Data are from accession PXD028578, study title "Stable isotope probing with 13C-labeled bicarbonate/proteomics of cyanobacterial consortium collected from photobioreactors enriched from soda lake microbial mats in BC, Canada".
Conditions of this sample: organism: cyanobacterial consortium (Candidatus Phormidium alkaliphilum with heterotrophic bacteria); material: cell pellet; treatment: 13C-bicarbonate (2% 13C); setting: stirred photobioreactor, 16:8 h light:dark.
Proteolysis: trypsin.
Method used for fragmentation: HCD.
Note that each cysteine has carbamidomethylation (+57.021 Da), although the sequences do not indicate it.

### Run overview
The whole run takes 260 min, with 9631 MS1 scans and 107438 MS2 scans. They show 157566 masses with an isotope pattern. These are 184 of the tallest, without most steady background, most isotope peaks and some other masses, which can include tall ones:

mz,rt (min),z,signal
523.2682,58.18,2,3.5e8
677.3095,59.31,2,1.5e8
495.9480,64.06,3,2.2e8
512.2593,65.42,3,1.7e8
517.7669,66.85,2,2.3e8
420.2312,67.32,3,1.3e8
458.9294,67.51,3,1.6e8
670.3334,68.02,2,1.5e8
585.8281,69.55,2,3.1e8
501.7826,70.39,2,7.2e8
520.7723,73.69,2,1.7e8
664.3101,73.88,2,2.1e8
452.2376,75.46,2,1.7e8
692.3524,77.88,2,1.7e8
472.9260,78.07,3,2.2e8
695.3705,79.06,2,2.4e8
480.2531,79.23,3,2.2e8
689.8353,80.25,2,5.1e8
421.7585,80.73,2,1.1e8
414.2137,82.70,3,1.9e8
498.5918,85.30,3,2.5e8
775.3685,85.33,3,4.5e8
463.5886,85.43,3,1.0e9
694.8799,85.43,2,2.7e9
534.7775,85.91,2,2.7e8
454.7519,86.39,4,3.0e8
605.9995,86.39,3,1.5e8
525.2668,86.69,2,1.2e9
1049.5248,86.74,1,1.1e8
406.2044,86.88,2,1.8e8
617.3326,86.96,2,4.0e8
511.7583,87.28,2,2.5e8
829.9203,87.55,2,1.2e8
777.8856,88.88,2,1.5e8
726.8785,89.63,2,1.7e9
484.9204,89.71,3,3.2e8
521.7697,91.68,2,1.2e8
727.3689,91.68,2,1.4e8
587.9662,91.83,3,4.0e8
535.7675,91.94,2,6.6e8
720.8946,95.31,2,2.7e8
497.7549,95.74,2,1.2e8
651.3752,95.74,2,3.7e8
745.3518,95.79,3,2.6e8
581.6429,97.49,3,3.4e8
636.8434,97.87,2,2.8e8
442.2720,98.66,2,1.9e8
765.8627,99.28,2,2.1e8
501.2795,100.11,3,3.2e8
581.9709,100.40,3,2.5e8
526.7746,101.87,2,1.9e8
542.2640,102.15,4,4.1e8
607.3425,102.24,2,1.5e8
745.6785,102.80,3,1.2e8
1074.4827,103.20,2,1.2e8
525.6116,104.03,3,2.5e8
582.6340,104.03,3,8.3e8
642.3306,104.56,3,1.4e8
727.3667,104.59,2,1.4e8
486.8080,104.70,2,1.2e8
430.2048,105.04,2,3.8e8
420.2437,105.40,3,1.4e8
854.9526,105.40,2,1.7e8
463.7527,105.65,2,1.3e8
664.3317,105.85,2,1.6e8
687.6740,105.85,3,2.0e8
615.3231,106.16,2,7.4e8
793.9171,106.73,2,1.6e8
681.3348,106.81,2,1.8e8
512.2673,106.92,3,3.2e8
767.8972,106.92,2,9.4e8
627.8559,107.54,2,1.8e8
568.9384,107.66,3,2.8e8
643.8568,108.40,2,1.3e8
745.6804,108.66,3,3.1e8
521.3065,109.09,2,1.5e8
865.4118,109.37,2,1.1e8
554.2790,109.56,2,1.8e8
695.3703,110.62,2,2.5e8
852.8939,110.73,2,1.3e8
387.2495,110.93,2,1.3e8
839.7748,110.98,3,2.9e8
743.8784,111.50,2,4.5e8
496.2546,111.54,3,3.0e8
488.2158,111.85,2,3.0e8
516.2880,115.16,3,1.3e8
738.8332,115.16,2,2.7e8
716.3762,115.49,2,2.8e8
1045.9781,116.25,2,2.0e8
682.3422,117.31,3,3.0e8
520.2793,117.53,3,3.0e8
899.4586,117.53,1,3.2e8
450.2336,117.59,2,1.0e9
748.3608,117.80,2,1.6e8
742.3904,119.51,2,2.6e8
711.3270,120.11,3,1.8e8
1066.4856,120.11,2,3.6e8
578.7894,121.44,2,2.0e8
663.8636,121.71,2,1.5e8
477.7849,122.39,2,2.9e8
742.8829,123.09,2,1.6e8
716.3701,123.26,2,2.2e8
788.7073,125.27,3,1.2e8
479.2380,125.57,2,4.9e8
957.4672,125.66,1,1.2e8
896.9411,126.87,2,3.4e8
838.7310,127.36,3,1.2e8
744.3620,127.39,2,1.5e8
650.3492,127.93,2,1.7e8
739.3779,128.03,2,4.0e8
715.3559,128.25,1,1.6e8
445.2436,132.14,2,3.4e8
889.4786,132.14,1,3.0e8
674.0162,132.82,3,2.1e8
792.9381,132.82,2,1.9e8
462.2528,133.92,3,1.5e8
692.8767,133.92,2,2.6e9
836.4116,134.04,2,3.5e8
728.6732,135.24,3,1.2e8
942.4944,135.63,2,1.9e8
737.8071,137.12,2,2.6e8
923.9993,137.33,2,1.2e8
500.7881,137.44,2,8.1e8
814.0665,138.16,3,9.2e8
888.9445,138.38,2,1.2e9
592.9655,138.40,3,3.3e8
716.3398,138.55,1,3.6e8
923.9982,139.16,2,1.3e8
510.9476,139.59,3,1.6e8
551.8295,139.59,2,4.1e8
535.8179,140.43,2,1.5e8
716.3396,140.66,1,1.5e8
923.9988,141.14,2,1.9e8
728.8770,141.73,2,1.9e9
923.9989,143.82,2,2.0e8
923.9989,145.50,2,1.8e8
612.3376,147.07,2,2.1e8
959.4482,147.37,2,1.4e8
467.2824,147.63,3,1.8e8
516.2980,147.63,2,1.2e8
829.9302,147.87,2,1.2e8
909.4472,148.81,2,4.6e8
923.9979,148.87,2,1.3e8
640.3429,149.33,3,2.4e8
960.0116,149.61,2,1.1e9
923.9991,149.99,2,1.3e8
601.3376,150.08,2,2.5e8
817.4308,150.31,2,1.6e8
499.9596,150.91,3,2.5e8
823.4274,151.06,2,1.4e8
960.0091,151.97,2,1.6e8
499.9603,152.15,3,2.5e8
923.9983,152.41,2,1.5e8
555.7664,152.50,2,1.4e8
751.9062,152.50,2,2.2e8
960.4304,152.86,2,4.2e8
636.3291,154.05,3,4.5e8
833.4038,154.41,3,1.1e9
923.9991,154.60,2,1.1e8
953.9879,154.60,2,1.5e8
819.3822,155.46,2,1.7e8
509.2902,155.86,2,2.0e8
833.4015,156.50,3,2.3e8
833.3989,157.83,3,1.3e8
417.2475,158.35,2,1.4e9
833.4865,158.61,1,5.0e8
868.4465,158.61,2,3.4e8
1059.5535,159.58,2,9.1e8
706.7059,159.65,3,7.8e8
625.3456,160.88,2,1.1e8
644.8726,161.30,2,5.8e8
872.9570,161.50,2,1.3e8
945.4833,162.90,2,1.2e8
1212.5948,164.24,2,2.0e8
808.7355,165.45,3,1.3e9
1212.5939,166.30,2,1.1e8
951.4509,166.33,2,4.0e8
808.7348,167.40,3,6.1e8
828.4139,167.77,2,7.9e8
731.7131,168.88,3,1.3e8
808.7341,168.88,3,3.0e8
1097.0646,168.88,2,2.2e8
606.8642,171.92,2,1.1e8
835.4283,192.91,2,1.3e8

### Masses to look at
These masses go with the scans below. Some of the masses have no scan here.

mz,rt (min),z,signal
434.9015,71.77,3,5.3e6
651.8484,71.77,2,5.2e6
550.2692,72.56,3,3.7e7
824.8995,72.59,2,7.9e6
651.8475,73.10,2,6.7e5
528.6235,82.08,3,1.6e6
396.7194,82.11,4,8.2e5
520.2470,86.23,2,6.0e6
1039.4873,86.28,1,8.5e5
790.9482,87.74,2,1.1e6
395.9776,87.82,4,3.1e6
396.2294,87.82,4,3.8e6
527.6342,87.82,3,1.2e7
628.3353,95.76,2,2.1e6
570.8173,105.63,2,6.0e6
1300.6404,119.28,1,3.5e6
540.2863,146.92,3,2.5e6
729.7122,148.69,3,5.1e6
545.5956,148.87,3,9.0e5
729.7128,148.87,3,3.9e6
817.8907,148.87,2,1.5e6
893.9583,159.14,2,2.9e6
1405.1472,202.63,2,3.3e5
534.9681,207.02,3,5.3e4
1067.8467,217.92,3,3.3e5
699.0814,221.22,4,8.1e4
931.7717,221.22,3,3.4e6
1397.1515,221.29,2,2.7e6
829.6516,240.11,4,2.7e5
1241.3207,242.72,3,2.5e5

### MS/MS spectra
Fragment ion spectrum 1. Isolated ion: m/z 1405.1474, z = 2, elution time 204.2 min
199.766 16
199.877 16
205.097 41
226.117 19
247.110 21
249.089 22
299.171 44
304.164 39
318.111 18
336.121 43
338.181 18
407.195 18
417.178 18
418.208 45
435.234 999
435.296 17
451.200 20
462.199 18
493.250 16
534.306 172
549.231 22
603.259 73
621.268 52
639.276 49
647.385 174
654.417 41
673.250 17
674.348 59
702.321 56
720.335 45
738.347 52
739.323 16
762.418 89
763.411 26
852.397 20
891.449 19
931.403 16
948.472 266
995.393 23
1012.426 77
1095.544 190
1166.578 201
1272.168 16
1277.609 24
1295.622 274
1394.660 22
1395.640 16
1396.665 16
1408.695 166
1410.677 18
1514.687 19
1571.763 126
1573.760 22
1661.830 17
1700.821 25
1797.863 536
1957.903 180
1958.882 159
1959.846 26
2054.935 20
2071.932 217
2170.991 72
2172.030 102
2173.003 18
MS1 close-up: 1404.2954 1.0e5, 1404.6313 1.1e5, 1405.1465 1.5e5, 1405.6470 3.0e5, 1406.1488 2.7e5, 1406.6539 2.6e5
Explained peaks:
m/z 338.181: y2 +YR
m/z 435.234: y3 +P
m/z 534.306: y4 +V
m/z 647.385: y5 +I
m/z 762.418: y6 +D
m/z 891.449: y7 +E
m/z 948.472: y8 +G
m/z 1095.544: y9 +F
m/z 1166.578: y10 +A
m/z 1295.622: y11 +E
m/z 1408.695: y12 +I
m/z 1571.763: y13 +Y
m/z 1700.821: y14 +E
m/z 1797.863: y15 +P
m/z 1957.903: y16 +C
m/z 2071.932: y17 +N
m/z 2170.991: y18 +V
m/z 205.097: b2 +GF
m/z 304.164: b3 +V
m/z 639.276: b6 +STM(+15.99)
m/z 738.347: b7 +V
m/z 852.397: b8 +N
m/z 1012.426: b9 +C
m/z 1514.687: b13
m/z 418.208: y3-NH3
m/z 1277.609: y11-H2O
m/z 2054.935: y17-NH3
m/z 621.268: b6-H2O
m/z 674.348: b7-CH4SO
m/z 720.335: b7-H2O
m/z 995.393: b9-NH3
m/z 247.110: int(M(+15.99)V)
m/z 249.089: int(TM(+15.99))
m/z 318.111: int(STM(+15.99)-H2O)
m/z 336.121: int(STM(+15.99))
m/z 462.199: int(TM(+15.99)VN)
Assignment: GFVSTM(+15.99)VNCPEYIEAFGEDIVPYR [0.99]

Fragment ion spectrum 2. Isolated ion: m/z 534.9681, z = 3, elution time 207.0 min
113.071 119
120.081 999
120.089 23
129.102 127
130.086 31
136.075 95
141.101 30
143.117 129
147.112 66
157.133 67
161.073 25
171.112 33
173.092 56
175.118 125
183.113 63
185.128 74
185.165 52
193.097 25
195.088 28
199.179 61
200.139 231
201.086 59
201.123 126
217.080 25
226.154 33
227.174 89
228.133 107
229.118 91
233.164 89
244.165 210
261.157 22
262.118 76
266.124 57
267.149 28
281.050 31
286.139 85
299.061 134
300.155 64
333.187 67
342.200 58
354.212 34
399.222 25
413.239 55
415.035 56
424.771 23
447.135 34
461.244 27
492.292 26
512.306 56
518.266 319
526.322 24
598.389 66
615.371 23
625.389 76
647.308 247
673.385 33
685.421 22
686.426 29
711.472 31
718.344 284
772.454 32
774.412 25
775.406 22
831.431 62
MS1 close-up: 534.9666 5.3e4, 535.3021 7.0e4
Explained peaks:
m/z 175.118: y1 +R
m/z 333.187: y3 +GT
m/z 461.244: y4 +Q
m/z 518.266: y5 +G
m/z 647.308: y6 +E
m/z 718.344: y7 +A
m/z 831.431: y8 +L
m/z 171.112: b2 +VA
m/z 286.139: b3 +D
m/z 399.222: b4 +I
m/z 512.306: b5 +L
m/z 625.389: b6 +L
m/z 772.454: b7 +F
m/z 143.117: a2
m/z 157.133: int(LA-CO)
m/z 173.092: int(AE-CO)
m/z 185.128: int(LA)
m/z 199.179: int(IL-CO)
m/z 201.086: int(AE)
m/z 201.123: int(DI-CO)
m/z 227.174: int(IL)
m/z 229.118: int(DI)
m/z 233.164: int(LF-CO)
m/z 261.157: int(LF)
m/z 300.155: int(ADI)
m/z 342.200: int(DIL)
m/z 413.239: int(ADIL)
m/z 120.081: imm(F)
Assignment: VADILLFLAEGQGTR [0.99]

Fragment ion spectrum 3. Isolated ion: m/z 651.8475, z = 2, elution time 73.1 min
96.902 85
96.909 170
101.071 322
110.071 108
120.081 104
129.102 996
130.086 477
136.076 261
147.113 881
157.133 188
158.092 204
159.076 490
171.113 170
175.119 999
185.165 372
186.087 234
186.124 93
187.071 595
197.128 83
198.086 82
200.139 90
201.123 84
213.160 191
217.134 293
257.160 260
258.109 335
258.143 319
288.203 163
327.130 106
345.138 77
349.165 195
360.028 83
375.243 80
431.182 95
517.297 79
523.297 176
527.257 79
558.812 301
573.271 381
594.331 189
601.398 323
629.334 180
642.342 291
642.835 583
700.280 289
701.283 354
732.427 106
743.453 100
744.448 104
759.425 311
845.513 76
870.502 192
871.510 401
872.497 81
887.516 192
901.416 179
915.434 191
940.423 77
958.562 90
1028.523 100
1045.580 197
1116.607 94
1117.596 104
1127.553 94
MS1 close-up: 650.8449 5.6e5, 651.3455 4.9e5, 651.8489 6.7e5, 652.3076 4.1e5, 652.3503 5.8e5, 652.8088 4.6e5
Explained peaks:
m/z 147.113: y1 +K
m/z 517.297: y4 +ELQ
m/z 759.425: y6 +LE
m/z 887.516: y7 +K
m/z 958.562: y8 +A
m/z 1045.580: y9 +S
m/z 523.297: y9++
m/z 1116.607: y10 +A
m/z 558.812: y10++
m/z 594.331: y11++ +A
m/z 187.071: b2 +DA
m/z 258.109: b3 +A
m/z 345.138: b4 +S
m/z 915.434: b9
m/z 1028.523: b10 +L
m/z 129.102: y1-H2O
m/z 130.086: y1-NH3
m/z 257.160: y2-H2O
m/z 258.143: y2-NH3
m/z 870.502: y7-NH3
m/z 327.130: b4-H2O
m/z 159.076: a2
m/z 642.835: p-H2O++
m/z 101.071: imm(Q)
Assignment: DAASAKLEELQK [0.99]

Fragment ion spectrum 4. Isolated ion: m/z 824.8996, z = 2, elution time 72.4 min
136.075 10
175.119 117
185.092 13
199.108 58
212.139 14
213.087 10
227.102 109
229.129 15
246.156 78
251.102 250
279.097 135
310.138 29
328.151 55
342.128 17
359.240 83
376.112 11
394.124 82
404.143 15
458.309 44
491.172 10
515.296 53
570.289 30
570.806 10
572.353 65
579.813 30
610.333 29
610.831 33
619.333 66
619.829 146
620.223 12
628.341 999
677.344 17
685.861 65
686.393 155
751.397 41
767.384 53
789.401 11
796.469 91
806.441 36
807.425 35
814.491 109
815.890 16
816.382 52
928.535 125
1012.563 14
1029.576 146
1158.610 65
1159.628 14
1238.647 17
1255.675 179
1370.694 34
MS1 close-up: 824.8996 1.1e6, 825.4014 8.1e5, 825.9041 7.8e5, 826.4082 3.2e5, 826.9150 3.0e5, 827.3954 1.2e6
Explained peaks:
m/z 175.119: y1 +R
m/z 246.156: y2 +A
m/z 359.240: y3 +L
m/z 458.309: y4 +V
m/z 572.353: y5 +N
m/z 686.393: y6 +N
m/z 814.491: y7 +K
m/z 928.535: y8 +N
m/z 1029.576: y9 +T
m/z 515.296: y9++
m/z 1158.610: y10 +E
m/z 579.813: y10++
m/z 1255.675: y11 +P
m/z 628.341: y11++
m/z 1370.694: y12 +D
m/z 685.861: y12++
m/z 767.384: y13++ +Y
m/z 279.097: b2 +DY
m/z 394.124: b3 +D
m/z 491.172: b4 +P
m/z 620.223: b5 +E
m/z 229.129: y2-NH3
m/z 1012.563: y9-NH3
m/z 570.806: y10-H2O++
m/z 1238.647: y11-NH3
m/z 619.333: y11-H2O++
m/z 619.829: y11-NH3++
m/z 677.344: y12-NH3++
m/z 376.112: b3-H2O
m/z 251.102: a2
m/z 815.890: p-H2O++
m/z 816.382: p-NH3++
m/z 185.092: int(DP-CO)
m/z 199.108: int(PE-CO)
m/z 213.087: int(DP)
m/z 227.102: int(PE)
m/z 310.138: int(PET-H2O)
m/z 328.151: int(PET)
m/z 342.128: int(DPE)
m/z 570.289: int(PETNK)
m/z 136.075: imm(Y)
Assignment: DYDPETNKNNVLAR [0.99]

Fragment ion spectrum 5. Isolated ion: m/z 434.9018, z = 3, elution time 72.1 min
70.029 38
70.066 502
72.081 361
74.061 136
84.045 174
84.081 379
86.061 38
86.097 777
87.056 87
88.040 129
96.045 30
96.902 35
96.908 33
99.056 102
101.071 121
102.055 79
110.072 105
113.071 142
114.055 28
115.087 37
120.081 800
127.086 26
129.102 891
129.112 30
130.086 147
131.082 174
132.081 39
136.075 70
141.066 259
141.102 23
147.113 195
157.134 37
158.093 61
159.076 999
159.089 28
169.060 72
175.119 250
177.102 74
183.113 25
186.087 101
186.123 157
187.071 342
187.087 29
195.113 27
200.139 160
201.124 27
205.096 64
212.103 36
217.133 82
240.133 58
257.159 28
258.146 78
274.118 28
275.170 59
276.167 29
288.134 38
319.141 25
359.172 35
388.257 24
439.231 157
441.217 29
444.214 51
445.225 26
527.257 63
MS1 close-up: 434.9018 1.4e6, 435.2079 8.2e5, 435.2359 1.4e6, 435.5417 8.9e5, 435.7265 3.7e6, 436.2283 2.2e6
Explained peaks:
m/z 147.113: y1 +K
m/z 74.061: y1++
m/z 275.170: y2 +Q
m/z 388.257: y3 +L
m/z 187.071: b2 +DA
m/z 129.102: y1-H2O
m/z 130.086: y1-NH3
m/z 257.159: y2-H2O
m/z 258.146: y2-NH3
m/z 169.060: b2-H2O
m/z 88.040: a1
m/z 159.076: a2
m/z 84.045: imm(E-H2O)
m/z 84.081: imm(K-NH3)
m/z 86.097: imm(L/I)
m/z 101.071: imm(Q)
m/z 102.055: imm(E)
Assignment: DAASAKLEELQK [0.85]; else another sequence or form [0.15]

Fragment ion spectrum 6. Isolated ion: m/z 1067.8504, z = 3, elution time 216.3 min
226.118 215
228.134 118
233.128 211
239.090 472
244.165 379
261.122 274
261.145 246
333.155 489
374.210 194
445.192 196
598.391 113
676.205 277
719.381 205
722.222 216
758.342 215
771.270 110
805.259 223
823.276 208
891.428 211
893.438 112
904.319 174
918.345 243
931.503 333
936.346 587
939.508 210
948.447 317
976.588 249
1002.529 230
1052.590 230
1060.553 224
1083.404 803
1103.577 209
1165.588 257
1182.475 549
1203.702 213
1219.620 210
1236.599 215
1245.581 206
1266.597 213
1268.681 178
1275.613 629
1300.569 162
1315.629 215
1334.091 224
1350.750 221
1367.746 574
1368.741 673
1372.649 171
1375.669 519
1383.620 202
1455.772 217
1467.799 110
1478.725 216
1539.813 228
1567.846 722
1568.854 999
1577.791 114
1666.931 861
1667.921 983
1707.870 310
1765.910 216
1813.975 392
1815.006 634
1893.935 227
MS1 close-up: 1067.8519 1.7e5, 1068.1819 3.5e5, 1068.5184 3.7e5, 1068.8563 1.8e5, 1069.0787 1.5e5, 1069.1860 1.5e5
Explained peaks:
m/z 261.122: y3++ +WCR
m/z 1165.588: y9
m/z 1236.599: y10 +A
m/z 1478.725: y25++
m/z 1372.649: b11
m/z 1275.613: b23++
m/z 1219.620: y10-NH3
m/z 1266.597: b23-H2O++
Assignment: ELEM(+15.99)PIIMHDFLTAGFTANTTLSKWCR as its M+3 isotope [0.25]; else ELEMPIIM(+15.99)HDFLTAGFTANTTLSKWCR as its M+3 isotope [0.15]; else another sequence or form [0.60]
The fragments leave the site open.

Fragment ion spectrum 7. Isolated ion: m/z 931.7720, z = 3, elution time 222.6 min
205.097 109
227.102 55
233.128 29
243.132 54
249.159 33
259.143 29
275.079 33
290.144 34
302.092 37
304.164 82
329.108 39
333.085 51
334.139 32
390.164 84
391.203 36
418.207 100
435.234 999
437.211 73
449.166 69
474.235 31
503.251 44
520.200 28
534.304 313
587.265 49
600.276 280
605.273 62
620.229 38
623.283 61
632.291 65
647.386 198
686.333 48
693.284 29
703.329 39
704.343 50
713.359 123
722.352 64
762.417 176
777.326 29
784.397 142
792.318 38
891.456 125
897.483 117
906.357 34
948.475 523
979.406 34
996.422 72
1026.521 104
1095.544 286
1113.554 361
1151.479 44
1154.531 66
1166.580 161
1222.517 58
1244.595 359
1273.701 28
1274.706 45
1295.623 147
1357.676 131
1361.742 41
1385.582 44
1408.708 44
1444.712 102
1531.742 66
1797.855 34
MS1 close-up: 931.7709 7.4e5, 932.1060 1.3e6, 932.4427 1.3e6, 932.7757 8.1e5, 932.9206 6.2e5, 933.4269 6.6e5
Relative to scan 1, the neutral mass is about 15.99 Da lighter. The peaks in common include scan 1's y6, y7, y8, y9, y10, y11, y12 and y15. Shifted by that mass: that scan's b6 to 623.283, b7 to 722.352, b9 to 996.422.
Explained peaks:
m/z 435.234: y3 +PYR
m/z 534.304: y4 +V
m/z 647.386: y5 +I
m/z 762.417: y6 +D
m/z 891.456: y7 +E
m/z 948.475: y8 +G
m/z 1095.544: y9 +F
m/z 1166.580: y10 +A
m/z 1295.623: y11 +E
m/z 1408.708: y12 +I
m/z 1797.855: y15 +PEY
m/z 205.097: b2 +GF
m/z 304.164: b3 +V
m/z 623.283: b6 +STM
m/z 722.352: b7 +V
m/z 996.422: b9 +NC
m/z 1222.517: b11 +PE
m/z 1385.582: b12 +Y
m/z 418.207: y3-NH3
m/z 259.143: y4-NH3++
m/z 474.235: b5-H2O
m/z 605.273: b6-H2O
m/z 704.343: b7-H2O
m/z 979.406: b9-NH3
m/z 227.102: int(PE)
m/z 243.132: int(IE)
m/z 275.079: int(NC)
m/z 334.139: int(FGE)
m/z 390.164: int(PEY)
m/z 449.166: int(FGED)
m/z 503.251: int(PEYI)
m/z 632.291: int(PEYIE)
m/z 703.329: int(PEYIEA)
Assignment: GFVSTMVNCPEYIEAFGEDIVPYR [0.99]

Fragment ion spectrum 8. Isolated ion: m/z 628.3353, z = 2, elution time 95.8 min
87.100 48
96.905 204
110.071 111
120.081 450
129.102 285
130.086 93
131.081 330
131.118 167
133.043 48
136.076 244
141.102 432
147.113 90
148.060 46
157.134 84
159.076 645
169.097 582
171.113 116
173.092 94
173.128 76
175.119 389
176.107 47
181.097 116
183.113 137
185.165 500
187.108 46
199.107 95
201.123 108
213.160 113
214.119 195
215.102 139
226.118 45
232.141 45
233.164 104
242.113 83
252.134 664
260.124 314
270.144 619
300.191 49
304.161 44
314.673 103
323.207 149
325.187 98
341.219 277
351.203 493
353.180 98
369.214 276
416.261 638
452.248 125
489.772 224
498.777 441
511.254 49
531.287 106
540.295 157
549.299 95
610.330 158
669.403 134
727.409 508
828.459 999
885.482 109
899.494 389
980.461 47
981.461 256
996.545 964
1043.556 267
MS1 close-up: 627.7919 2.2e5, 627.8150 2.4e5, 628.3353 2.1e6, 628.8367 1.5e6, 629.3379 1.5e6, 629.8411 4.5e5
Explained peaks:
m/z 175.119: y1 +R
m/z 232.141: y2 +G
m/z 416.261: y4 +AL
m/z 531.287: y5 +D
m/z 314.673: y6++ +P
m/z 727.409: y7 +V
m/z 828.459: y8 +T
m/z 899.494: y9 +A
m/z 996.545: y10 +P
m/z 498.777: y10++
m/z 549.299: y11++ +T
m/z 159.076: b2 +SA
m/z 260.124: b3 +T
m/z 489.772: y10-H2O++
m/z 540.295: y11-H2O++
m/z 242.113: b3-H2O
m/z 511.254: b6-H2O
m/z 131.081: a2
m/z 141.102: int(PA-CO)
m/z 169.097: int(PA)
m/z 171.113: int(LG)
m/z 173.092: int(AT)
m/z 173.128: int(TV-CO)
m/z 181.097: int(TP-H2O)
m/z 183.113: int(TV-H2O)
m/z 199.107: int(TP)
m/z 201.123: int(TV)
m/z 252.134: int(ATP-H2O)
m/z 270.144: int(ATP)
m/z 369.214: int(PATV)
Assignment: SATPATVPDALGR [0.99]

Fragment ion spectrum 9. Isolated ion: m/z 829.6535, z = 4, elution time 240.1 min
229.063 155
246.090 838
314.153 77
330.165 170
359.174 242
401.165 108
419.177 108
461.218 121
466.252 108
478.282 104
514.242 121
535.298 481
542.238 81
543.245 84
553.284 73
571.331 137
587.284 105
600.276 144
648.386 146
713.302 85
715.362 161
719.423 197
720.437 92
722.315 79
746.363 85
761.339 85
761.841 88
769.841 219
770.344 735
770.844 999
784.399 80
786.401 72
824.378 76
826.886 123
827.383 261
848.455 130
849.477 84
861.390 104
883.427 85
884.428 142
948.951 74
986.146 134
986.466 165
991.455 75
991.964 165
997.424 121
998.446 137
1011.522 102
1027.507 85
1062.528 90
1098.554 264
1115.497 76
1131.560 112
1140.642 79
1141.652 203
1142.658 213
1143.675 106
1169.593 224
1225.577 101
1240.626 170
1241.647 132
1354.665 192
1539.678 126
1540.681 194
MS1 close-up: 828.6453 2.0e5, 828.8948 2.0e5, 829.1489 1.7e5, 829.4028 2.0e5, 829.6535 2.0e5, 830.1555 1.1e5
Explained peaks:
m/z 478.282: y4
m/z 535.298: y5 +G
m/z 648.386: y6 +L
m/z 719.423: y7 +A
m/z 848.455: y8 +E
m/z 1011.522: y9 +Y
m/z 1098.554: y10 +S
m/z 1169.593: y11 +A
m/z 1240.626: y12 +A
m/z 1354.665: y13 +N
m/z 746.363: y14++ +H
m/z 1062.528: y20++
m/z 246.090: b2 +MN
m/z 359.174: b3 +L
m/z 229.063: b2-NH3
m/z 401.165: int(DLGD)
Assignment: MNLFDLGDFHALVDYAHNAASYEALGGFVR as its M+2 isotope [0.90]

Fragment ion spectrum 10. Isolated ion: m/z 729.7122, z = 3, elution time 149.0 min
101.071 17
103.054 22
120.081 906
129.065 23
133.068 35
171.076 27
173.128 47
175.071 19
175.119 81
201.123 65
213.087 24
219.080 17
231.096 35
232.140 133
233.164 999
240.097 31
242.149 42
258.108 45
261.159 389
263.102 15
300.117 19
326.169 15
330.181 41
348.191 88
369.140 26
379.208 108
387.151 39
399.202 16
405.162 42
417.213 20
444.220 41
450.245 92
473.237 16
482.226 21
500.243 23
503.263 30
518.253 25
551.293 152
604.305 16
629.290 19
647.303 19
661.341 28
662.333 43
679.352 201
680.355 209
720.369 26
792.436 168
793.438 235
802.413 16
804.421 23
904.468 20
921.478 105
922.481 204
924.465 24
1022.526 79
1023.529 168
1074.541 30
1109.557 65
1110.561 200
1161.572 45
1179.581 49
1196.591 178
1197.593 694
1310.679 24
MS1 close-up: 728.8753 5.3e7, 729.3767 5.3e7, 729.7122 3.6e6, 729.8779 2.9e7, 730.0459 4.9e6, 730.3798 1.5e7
Explained peaks:
m/z 175.119: y1 +R
m/z 802.413: y14++
m/z 129.065: b2 +AG
m/z 242.149: b3 +I
m/z 1161.572: b13
m/z 720.369: b9-H2O
m/z 101.071: a2
Assignment: AGIVGADGPTHQGLYDIAYLR [0.90]
Another precursor seems to contribute: FLSSTEIQTAFGR (2+), giving y2 232.140, b2 261.159, b3 348.191, y3 379.208, y4 450.245, y5 551.293, y6 679.352, y7 792.436, y8 921.478, y9 1022.526, y10 1109.557, y11 1196.591

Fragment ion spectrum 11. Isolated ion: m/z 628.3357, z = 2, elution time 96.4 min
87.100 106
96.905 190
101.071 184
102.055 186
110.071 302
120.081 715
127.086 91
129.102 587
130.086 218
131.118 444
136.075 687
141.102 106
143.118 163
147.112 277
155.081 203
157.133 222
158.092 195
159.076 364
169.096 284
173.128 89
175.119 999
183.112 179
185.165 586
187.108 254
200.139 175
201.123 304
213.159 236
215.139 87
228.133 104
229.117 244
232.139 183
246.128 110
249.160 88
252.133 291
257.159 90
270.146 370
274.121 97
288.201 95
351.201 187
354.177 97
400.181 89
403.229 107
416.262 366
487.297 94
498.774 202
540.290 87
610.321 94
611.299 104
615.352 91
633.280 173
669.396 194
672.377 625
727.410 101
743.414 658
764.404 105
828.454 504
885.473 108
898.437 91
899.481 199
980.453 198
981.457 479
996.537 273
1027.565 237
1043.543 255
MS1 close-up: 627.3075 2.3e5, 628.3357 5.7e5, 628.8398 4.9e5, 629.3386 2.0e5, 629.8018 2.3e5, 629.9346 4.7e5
The same precursor as scan 8. Recurring here: that scan's y1, y2, y4, y7, y8, y9, y10 and y10++.
Explained peaks:
m/z 175.119: y1 +R
m/z 232.139: y2 +G
m/z 416.262: y4 +AL
m/z 727.410: y7 +VPD
m/z 828.454: y8 +T
m/z 899.481: y9 +A
m/z 996.537: y10 +P
m/z 498.774: y10++
m/z 159.076: b2 +SA
m/z 158.092: y1-NH3
m/z 540.290: y11-H2O++
m/z 610.321: b7-H2O
m/z 252.133: int(ATP-H2O)
m/z 270.146: int(ATP)
Assignment: SATPATVPDALGR [0.99]

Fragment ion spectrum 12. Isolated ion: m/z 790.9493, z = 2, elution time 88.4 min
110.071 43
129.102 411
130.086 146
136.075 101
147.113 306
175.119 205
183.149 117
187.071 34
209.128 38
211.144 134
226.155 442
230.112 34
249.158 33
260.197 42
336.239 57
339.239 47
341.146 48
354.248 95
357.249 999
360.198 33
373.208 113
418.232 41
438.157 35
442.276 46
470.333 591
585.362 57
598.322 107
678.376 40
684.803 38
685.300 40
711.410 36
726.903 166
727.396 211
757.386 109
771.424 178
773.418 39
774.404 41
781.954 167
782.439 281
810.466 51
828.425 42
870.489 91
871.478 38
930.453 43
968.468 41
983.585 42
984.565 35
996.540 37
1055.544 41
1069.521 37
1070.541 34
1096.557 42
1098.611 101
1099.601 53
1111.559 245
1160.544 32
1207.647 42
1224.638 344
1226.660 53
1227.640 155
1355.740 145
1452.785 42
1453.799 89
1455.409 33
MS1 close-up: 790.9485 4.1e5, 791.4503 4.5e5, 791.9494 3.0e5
Explained peaks:
m/z 147.113: y1 +K
m/z 260.197: y2 +L
m/z 357.249: y3 +P
m/z 470.333: y4 +L
m/z 585.362: y5 +D
m/z 771.424: y7 +GE
m/z 870.489: y8 +V
m/z 983.585: y9 +L
m/z 1098.611: y10 +D
m/z 1227.640: y11 +E
m/z 1355.740: y12 +K
m/z 678.376: y12++
m/z 1452.785: y13 +P
m/z 726.903: y13++
m/z 226.155: b2 +KP
m/z 354.248: b3 +K
m/z 598.322: b5 +ED
m/z 711.410: b6 +L
m/z 810.466: b7 +V
m/z 996.540: b9 +GE
m/z 1111.559: b10 +D
m/z 1224.638: b11 +L
m/z 129.102: y1-H2O
m/z 130.086: y1-NH3
m/z 339.239: y3-H2O
m/z 209.128: b2-NH3
m/z 336.239: b3-H2O
m/z 781.954: p-H2O++
m/z 782.439: p-NH3++
m/z 183.149: int(LP-CO)
m/z 187.071: int(GE)
m/z 211.144: int(LP)
Assignment: KPKEDLVGEDLPLK [0.99]

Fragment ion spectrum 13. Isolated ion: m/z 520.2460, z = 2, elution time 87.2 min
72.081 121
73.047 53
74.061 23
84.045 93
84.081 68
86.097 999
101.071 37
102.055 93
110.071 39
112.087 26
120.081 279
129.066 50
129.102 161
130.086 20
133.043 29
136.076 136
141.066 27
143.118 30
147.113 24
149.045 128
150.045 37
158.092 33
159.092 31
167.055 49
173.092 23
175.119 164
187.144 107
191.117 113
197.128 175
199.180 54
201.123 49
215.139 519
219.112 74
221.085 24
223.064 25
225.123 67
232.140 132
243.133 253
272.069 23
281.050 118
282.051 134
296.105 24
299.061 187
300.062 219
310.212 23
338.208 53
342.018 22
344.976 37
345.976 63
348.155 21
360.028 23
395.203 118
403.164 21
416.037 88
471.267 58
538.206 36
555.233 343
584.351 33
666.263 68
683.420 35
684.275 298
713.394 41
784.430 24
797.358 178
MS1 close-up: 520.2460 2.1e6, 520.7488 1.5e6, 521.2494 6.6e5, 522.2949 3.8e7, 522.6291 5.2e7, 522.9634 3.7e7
Explained peaks:
m/z 175.119: y1 +R
m/z 232.140: y2 +G
m/z 395.203: y3 +Y
m/z 555.233: y4 +C
m/z 684.275: y5 +E
m/z 797.358: y6 +L
m/z 243.133: b2 +EL
m/z 158.092: y1-NH3
m/z 538.206: y4-NH3
m/z 666.263: y5-H2O
m/z 225.123: b2-H2O
m/z 338.208: b3-H2O
m/z 102.055: a1
m/z 215.139: a2
m/z 403.164: int(LEC)
m/z 84.045: imm(E-H2O)
m/z 86.097: imm(L/I)
m/z 112.087: imm(R-NH3)
m/z 133.043: imm(C(cam))
m/z 136.076: imm(Y)
Assignment: ELLECYGR [0.99]

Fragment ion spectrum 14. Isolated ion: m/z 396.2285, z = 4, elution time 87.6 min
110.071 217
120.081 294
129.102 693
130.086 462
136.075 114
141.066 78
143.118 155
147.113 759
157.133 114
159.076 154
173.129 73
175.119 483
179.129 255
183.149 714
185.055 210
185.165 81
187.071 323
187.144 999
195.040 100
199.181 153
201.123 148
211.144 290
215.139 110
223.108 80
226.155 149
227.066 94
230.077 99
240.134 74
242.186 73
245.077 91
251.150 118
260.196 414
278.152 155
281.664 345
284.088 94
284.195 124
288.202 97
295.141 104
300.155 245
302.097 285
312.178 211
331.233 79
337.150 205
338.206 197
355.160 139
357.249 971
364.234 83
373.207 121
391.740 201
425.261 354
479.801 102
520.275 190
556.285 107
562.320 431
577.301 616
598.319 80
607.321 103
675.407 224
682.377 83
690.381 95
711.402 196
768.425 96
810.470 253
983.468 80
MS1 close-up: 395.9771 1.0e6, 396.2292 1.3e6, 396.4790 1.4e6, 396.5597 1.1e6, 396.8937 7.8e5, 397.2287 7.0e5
Explained peaks:
m/z 147.113: y1 +K
m/z 260.196: y2 +L
m/z 357.249: y3 +P
m/z 179.129: y3++
m/z 226.155: b2 +KP
m/z 598.319: b5 +KED
m/z 711.402: b6 +L
m/z 810.470: b7 +V
m/z 556.285: b10++ +GED
m/z 129.102: y1-H2O
m/z 130.086: y1-NH3
m/z 242.186: y2-H2O
m/z 284.088: int(GED-H2O)
m/z 302.097: int(GED)
m/z 682.377: int(PKEDLV)
Assignment: KPKEDLVGEDLPLK as its M+1 isotope [0.99]

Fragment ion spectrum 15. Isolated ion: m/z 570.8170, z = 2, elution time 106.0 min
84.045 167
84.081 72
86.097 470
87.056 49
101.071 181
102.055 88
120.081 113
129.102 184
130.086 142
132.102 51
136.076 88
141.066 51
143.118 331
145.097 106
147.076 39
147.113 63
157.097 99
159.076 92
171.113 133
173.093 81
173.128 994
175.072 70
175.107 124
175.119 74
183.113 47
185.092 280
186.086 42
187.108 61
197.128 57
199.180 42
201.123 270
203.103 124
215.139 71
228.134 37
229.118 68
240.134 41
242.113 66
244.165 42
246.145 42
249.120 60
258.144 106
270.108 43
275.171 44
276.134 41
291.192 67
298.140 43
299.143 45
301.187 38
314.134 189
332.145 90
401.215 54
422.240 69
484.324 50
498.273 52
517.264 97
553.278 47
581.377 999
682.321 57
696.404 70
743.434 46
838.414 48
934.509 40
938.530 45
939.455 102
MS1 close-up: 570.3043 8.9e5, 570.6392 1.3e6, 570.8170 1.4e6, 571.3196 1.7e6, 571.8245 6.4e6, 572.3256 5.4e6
Explained peaks:
m/z 175.119: y1 +R
m/z 484.324: y4 +PLV
m/z 581.377: y5 +P
m/z 291.192: y5++
m/z 696.404: y6 +D
m/z 938.530: y8 +EI
m/z 203.103: b2 +TT
m/z 332.145: b3 +E
m/z 185.092: b2-H2O
m/z 314.134: b3-H2O
m/z 175.107: a2
m/z 84.045: imm(E-H2O)
m/z 86.097: imm(L/I)
m/z 102.055: imm(E)
Assignment: TTEIDPPLVR [0.99]

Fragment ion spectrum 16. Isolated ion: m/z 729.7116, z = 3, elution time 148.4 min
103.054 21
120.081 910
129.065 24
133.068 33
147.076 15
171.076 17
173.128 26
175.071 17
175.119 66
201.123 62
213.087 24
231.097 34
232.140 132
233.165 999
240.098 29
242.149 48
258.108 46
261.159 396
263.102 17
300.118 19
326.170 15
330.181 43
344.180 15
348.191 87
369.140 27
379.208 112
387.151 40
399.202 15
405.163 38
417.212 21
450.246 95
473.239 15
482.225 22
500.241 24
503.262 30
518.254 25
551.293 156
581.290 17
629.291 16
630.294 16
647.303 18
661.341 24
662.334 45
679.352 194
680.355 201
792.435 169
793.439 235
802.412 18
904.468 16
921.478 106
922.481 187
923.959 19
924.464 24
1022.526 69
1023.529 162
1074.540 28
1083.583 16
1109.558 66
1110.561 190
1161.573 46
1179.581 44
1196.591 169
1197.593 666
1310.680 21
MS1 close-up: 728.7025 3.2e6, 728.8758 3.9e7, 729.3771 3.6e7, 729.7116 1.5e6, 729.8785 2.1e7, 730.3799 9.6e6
The same precursor as scan 10. Shared peaks include scan 10's b2, b3, b13, y1 and y14++.
Explained peaks:
m/z 175.119: y1 +R
m/z 1083.583: y9
m/z 802.412: y14++
m/z 923.959: y17++ +GAD
m/z 129.065: b2 +AG
m/z 242.149: b3 +I
m/z 1161.573: b13
m/z 581.290: b13++
m/z 924.464: y17++ M+1
Assignment: AGIVGADGPTHQGLYDIAYLR [0.90]
Another precursor seems to contribute: FLSSTEIQTAFGR (2+), giving y2 232.140, b2 261.159, b3 348.191, y3 379.208, y4 450.246, y5 551.293, y6 679.352, y7 792.435, y8 921.478, y9 1022.526, y10 1109.558, y11 1196.591

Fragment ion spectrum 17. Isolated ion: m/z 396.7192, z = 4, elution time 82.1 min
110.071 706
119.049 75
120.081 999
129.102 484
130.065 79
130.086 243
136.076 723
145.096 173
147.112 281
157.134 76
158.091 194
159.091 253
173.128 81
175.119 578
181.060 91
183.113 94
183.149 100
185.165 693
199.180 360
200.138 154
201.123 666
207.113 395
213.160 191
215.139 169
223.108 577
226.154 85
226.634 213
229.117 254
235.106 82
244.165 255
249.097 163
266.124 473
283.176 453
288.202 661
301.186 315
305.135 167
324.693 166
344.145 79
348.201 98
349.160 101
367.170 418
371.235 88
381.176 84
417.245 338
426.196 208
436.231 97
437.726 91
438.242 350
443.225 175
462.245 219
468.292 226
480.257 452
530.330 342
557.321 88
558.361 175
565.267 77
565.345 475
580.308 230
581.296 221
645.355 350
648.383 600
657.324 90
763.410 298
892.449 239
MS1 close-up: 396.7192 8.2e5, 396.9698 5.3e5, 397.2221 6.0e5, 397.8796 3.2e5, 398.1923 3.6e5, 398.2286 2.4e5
Explained peaks:
m/z 147.112: y1 +K
m/z 244.165: y2 +P
m/z 301.186: y3 +G
m/z 438.242: y4 +H
m/z 648.383: y6 +PI
m/z 324.693: y6++
m/z 763.410: y7 +D
m/z 892.449: y8 +E
m/z 266.124: b2 +HQ
m/z 367.170: b3 +T
m/z 480.257: b4 +I
m/z 129.102: y1-H2O
m/z 130.086: y1-NH3
m/z 226.154: y2-H2O
m/z 283.176: y3-H2O
m/z 437.726: y8-H2O++
m/z 249.097: b2-NH3
m/z 349.160: b3-H2O
m/z 462.245: b4-H2O
m/z 344.145: int(VED)
m/z 348.201: int(PIH)
m/z 110.071: imm(H)
Assignment: HQTIIVEDPIHGPK [0.99]

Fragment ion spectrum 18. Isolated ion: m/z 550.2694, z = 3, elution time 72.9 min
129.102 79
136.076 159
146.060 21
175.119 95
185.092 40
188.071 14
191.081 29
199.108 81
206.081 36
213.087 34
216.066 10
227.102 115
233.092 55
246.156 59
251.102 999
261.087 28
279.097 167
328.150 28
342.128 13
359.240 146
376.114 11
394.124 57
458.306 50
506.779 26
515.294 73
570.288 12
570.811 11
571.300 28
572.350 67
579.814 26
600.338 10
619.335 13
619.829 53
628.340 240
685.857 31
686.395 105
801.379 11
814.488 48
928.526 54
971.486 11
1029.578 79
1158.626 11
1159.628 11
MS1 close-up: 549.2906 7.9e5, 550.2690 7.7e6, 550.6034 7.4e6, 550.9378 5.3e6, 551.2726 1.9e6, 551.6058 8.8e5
The same neutral mass as scan 4, at another charge. Shared peaks include that scan's y7, y8, y9, y9++, y10, y10++, y11++ and y12++.
Explained peaks:
m/z 175.119: y1 +R
m/z 246.156: y2 +A
m/z 359.240: y3 +L
m/z 458.306: y4 +V
m/z 572.350: y5 +N
m/z 686.395: y6 +N
m/z 814.488: y7 +K
m/z 928.526: y8 +N
m/z 1029.578: y9 +T
m/z 515.294: y9++
m/z 1158.626: y10 +E
m/z 579.814: y10++
m/z 628.340: y11++ +P
m/z 685.857: y12++ +D
m/z 279.097: b2 +DY
m/z 394.124: b3 +D
m/z 506.779: y9-NH3++
m/z 570.811: y10-H2O++
m/z 571.300: y10-NH3++
m/z 619.335: y11-H2O++
m/z 619.829: y11-NH3++
m/z 261.087: b2-H2O
m/z 376.114: b3-H2O
m/z 251.102: a2
m/z 185.092: int(DP-CO)
m/z 199.108: int(PE-CO)
m/z 213.087: int(DP)
m/z 227.102: int(PE)
m/z 328.150: int(PET)
m/z 342.128: int(DPE)
m/z 570.288: int(PETNK)
m/z 136.076: imm(Y)
m/z 1159.628: y10 M+1
Assignment: DYDPETNKNNVLAR [0.99]

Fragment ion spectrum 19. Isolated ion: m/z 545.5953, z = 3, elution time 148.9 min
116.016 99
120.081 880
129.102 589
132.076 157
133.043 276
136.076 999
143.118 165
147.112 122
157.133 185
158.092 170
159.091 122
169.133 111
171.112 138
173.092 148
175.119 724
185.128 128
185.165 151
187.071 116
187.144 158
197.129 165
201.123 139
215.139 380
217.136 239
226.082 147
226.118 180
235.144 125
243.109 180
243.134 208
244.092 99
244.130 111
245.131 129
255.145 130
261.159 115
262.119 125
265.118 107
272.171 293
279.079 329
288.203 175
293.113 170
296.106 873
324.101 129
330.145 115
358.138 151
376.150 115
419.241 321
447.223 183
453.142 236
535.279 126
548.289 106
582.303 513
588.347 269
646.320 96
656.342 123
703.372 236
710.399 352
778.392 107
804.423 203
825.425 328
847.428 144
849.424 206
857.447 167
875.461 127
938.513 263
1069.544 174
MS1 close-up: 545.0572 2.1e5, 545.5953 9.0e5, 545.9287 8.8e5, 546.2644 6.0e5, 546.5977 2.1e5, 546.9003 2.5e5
Explained peaks:
m/z 175.119: y1 +R
m/z 272.171: y2 +P
m/z 419.241: y3 +F
m/z 582.303: y4 +Y
m/z 710.399: y5 +K
m/z 825.425: y6 +D
m/z 938.513: y7 +L
m/z 1069.544: y8 +M
m/z 535.279: y8++
m/z 656.342: y10++ +EI
m/z 324.101: b2 +CY
m/z 453.142: b3 +E
m/z 158.092: y1-NH3
m/z 255.145: y2-NH3
m/z 133.043: a1
m/z 296.106: a2
m/z 215.139: int(EI-CO)
m/z 217.136: int(IM-CO)
m/z 243.134: int(EI)
m/z 244.130: int(DK)
m/z 245.131: int(IM)
m/z 265.118: int(YE-CO)
m/z 293.113: int(YE)
m/z 120.081: imm(F)
m/z 136.076: imm(Y)
Assignment: CYEIMLDKYFPR [0.99]

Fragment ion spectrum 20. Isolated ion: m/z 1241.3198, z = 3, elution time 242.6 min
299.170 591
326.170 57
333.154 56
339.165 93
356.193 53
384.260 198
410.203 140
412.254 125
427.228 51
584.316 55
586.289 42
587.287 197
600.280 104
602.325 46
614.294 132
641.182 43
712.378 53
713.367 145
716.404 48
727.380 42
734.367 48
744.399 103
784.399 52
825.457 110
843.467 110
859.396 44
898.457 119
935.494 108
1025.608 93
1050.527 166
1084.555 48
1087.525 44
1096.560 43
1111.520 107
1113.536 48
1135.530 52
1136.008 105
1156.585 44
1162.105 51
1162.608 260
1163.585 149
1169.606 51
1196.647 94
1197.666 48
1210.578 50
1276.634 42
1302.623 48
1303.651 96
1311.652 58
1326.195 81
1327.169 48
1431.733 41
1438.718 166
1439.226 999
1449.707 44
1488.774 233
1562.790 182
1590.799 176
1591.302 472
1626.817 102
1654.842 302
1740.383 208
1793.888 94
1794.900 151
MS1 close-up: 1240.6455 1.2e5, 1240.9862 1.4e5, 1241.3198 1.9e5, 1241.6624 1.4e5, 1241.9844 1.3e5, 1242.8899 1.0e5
Explained peaks:
m/z 935.494: y8
m/z 1050.527: y9 +D
m/z 1793.888: y16
m/z 1438.718: y26++
m/z 299.170: b3 +IQG
m/z 412.254: b4 +I
m/z 744.399: b8
m/z 843.467: b9 +V
m/z 1794.900: y34-NH3++
m/z 727.380: b8-NH3
m/z 825.457: b9-H2O
m/z 384.260: a4
m/z 716.404: a8
m/z 326.170: int(VPE)
m/z 333.154: int(GAGF)
m/z 356.193: int(QGIG)
m/z 1439.226: y26++ M+1
Assignment: IQGIGAGFVPEVLDTSLIDEVVTVTDDEAIAYGRR as its M+3 isotope [0.60]; else another sequence or form [0.40]

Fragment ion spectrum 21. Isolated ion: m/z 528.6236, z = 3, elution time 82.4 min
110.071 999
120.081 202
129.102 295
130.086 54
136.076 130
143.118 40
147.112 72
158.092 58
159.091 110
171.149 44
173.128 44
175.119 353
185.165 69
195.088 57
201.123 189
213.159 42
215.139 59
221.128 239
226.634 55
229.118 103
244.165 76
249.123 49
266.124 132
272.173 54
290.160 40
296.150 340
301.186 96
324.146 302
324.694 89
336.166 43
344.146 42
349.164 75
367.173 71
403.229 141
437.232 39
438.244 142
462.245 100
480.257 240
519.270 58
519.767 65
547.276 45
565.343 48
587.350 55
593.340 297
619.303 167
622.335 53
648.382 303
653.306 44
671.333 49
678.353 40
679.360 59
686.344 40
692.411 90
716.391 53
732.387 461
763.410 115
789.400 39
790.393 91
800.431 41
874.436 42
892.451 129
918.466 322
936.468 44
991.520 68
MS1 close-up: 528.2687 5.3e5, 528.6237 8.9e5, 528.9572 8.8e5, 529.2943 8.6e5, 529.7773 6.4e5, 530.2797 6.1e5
The same neutral mass as scan 17, at another charge and at about the same time. The peaks in common include scan 17's y1, y2, y3, y4, y6, y6++, y7 and y8.
Explained peaks:
m/z 147.112: y1 +K
m/z 244.165: y2 +P
m/z 301.186: y3 +G
m/z 438.244: y4 +H
m/z 648.382: y6 +PI
m/z 324.694: y6++
m/z 763.410: y7 +D
m/z 892.451: y8 +E
m/z 991.520: y9 +V
m/z 266.124: b2 +HQ
m/z 367.173: b3 +T
m/z 480.257: b4 +I
m/z 593.340: b5 +I
m/z 692.411: b6 +V
m/z 936.468: b8 +ED
m/z 129.102: y1-H2O
m/z 130.086: y1-NH3
m/z 874.436: y8-H2O
m/z 349.164: b3-H2O
m/z 462.245: b4-H2O
m/z 918.466: b8-H2O
m/z 565.343: a5
m/z 185.165: int(IV-CO)
m/z 195.088: int(HG)
m/z 201.123: int(VE-CO)
m/z 213.159: int(IV)
m/z 215.139: int(TI)
m/z 229.118: int(VE)
m/z 344.146: int(VED)
m/z 110.071: imm(H)
Assignment: HQTIIVEDPIHGPK [0.99]
Another precursor seems to contribute: HWITDVER (2+), giving y1 175.119, b2 324.146, y3 403.229, b3 437.232, y5 619.303, b5 653.306, y6 732.387

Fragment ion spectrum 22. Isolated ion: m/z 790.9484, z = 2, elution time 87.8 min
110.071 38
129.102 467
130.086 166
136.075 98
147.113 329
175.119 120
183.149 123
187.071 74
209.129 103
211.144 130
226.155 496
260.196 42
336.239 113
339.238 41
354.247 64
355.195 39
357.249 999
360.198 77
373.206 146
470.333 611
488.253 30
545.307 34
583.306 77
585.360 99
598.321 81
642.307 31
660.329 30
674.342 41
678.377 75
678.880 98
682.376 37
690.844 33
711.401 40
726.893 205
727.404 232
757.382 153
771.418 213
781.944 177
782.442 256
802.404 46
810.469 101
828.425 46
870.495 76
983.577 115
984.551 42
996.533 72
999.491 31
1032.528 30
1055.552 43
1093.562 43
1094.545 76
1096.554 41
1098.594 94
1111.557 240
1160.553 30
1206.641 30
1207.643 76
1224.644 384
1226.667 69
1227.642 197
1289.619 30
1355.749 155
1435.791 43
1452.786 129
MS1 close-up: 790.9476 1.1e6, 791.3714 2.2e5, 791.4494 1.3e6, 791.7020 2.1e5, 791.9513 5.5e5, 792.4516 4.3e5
Same precursor as scan 12. Recurring here: that scan's y8, y9, y10, y11, y12, y12++, y13 and y13++.
Explained peaks:
m/z 147.113: y1 +K
m/z 260.196: y2 +L
m/z 357.249: y3 +P
m/z 470.333: y4 +L
m/z 585.360: y5 +D
m/z 771.418: y7 +GE
m/z 870.495: y8 +V
m/z 983.577: y9 +L
m/z 1098.594: y10 +D
m/z 1227.642: y11 +E
m/z 1355.749: y12 +K
m/z 678.377: y12++
m/z 1452.786: y13 +P
m/z 726.893: y13++
m/z 226.155: b2 +KP
m/z 354.247: b3 +K
m/z 598.321: b5 +ED
m/z 711.401: b6 +L
m/z 810.469: b7 +V
m/z 996.533: b9 +GE
m/z 1111.557: b10 +D
m/z 1224.644: b11 +L
m/z 129.102: y1-H2O
m/z 130.086: y1-NH3
m/z 339.238: y3-H2O
m/z 209.129: b2-NH3
m/z 336.239: b3-H2O
m/z 1093.562: b10-H2O
m/z 1094.545: b10-NH3
m/z 1206.641: b11-H2O
m/z 781.944: p-H2O++
m/z 782.442: p-NH3++
m/z 183.149: int(LP-CO)
m/z 187.071: int(GE)
m/z 211.144: int(LP)
m/z 355.195: int(PKE)
m/z 583.306: int(PKEDL)
m/z 682.376: int(PKEDLV)
m/z 678.880: y12++ M+1
Assignment: KPKEDLVGEDLPLK [0.99]

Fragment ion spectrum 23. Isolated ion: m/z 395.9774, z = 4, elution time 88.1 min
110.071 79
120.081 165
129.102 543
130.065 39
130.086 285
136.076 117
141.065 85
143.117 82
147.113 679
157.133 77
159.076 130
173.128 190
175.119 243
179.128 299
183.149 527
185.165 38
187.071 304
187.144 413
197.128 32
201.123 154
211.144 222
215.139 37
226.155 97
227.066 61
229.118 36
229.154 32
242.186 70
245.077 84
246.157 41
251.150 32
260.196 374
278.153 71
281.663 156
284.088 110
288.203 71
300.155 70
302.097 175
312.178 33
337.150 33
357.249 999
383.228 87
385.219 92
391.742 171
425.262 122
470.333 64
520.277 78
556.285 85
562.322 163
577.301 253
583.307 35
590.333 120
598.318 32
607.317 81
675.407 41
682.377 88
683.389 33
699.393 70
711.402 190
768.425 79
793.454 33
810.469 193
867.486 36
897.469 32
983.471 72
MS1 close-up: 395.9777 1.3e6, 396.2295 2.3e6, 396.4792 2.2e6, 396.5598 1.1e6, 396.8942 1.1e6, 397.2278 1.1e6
Same neutral mass as scan 22, at another charge and at about the same time. Shared peaks include scan 22's b2, b5, b6, b7, y1, y2, y3 and y4.
Explained peaks:
m/z 147.113: y1 +K
m/z 260.196: y2 +L
m/z 357.249: y3 +P
m/z 179.128: y3++
m/z 470.333: y4 +L
m/z 226.155: b2 +KP
m/z 598.318: b5 +KED
m/z 711.402: b6 +L
m/z 810.469: b7 +V
m/z 867.486: b8 +G
m/z 556.285: b10++ +ED
m/z 129.102: y1-H2O
m/z 130.086: y1-NH3
m/z 242.186: y2-H2O
m/z 284.088: int(GED-H2O)
m/z 302.097: int(GED)
m/z 583.307: int(PKEDL)
m/z 682.377: int(PKEDLV)
Assignment: KPKEDLVGEDLPLK [0.99]

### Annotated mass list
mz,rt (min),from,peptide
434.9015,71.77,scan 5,DAASAKLEELQK
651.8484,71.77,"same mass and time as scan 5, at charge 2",DAASAKLEELQK
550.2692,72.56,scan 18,DYDPETNKNNVLAR
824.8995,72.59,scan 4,DYDPETNKNNVLAR
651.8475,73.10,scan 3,DAASAKLEELQK
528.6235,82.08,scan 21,HQTIIVEDPIHGPK
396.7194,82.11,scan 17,HQTIIVEDPIHGPK
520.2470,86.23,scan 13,ELLECYGR
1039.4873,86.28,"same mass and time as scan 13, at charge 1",ELLECYGR
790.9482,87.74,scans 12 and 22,KPKEDLVGEDLPLK
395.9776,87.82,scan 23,KPKEDLVGEDLPLK
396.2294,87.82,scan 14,KPKEDLVGEDLPLK as its M+1 isotope
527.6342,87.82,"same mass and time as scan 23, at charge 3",KPKEDLVGEDLPLK
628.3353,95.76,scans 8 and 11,SATPATVPDALGR
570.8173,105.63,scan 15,TTEIDPPLVR
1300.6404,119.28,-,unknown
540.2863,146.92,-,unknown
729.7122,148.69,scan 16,AGIVGADGPTHQGLYDIAYLR
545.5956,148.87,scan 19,CYEIMLDKYFPR
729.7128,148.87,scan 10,AGIVGADGPTHQGLYDIAYLR
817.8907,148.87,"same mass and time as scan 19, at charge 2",CYEIMLDKYFPR
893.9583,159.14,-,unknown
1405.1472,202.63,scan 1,GFVSTM(+15.99)VNCPEYIEAFGEDIVPYR
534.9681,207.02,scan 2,VADILLFLAEGQGTR
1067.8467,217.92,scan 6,ELEM(+15.99)PIIMHDFLTAGFTANTTLSKWCR as its M+3 isotope (only a guess)
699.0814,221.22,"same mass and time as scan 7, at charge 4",GFVSTMVNCPEYIEAFGEDIVPYR
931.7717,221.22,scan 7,GFVSTMVNCPEYIEAFGEDIVPYR
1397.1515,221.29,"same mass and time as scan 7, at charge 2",GFVSTMVNCPEYIEAFGEDIVPYR
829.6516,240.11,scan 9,MNLFDLGDFHALVDYAHNAASYEALGGFVR as its M+2 isotope
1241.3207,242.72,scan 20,IQGIGAGFVPEVLDTSLIDEVVTVTDDEAIAYGRR as its M+3 isotope (uncertain)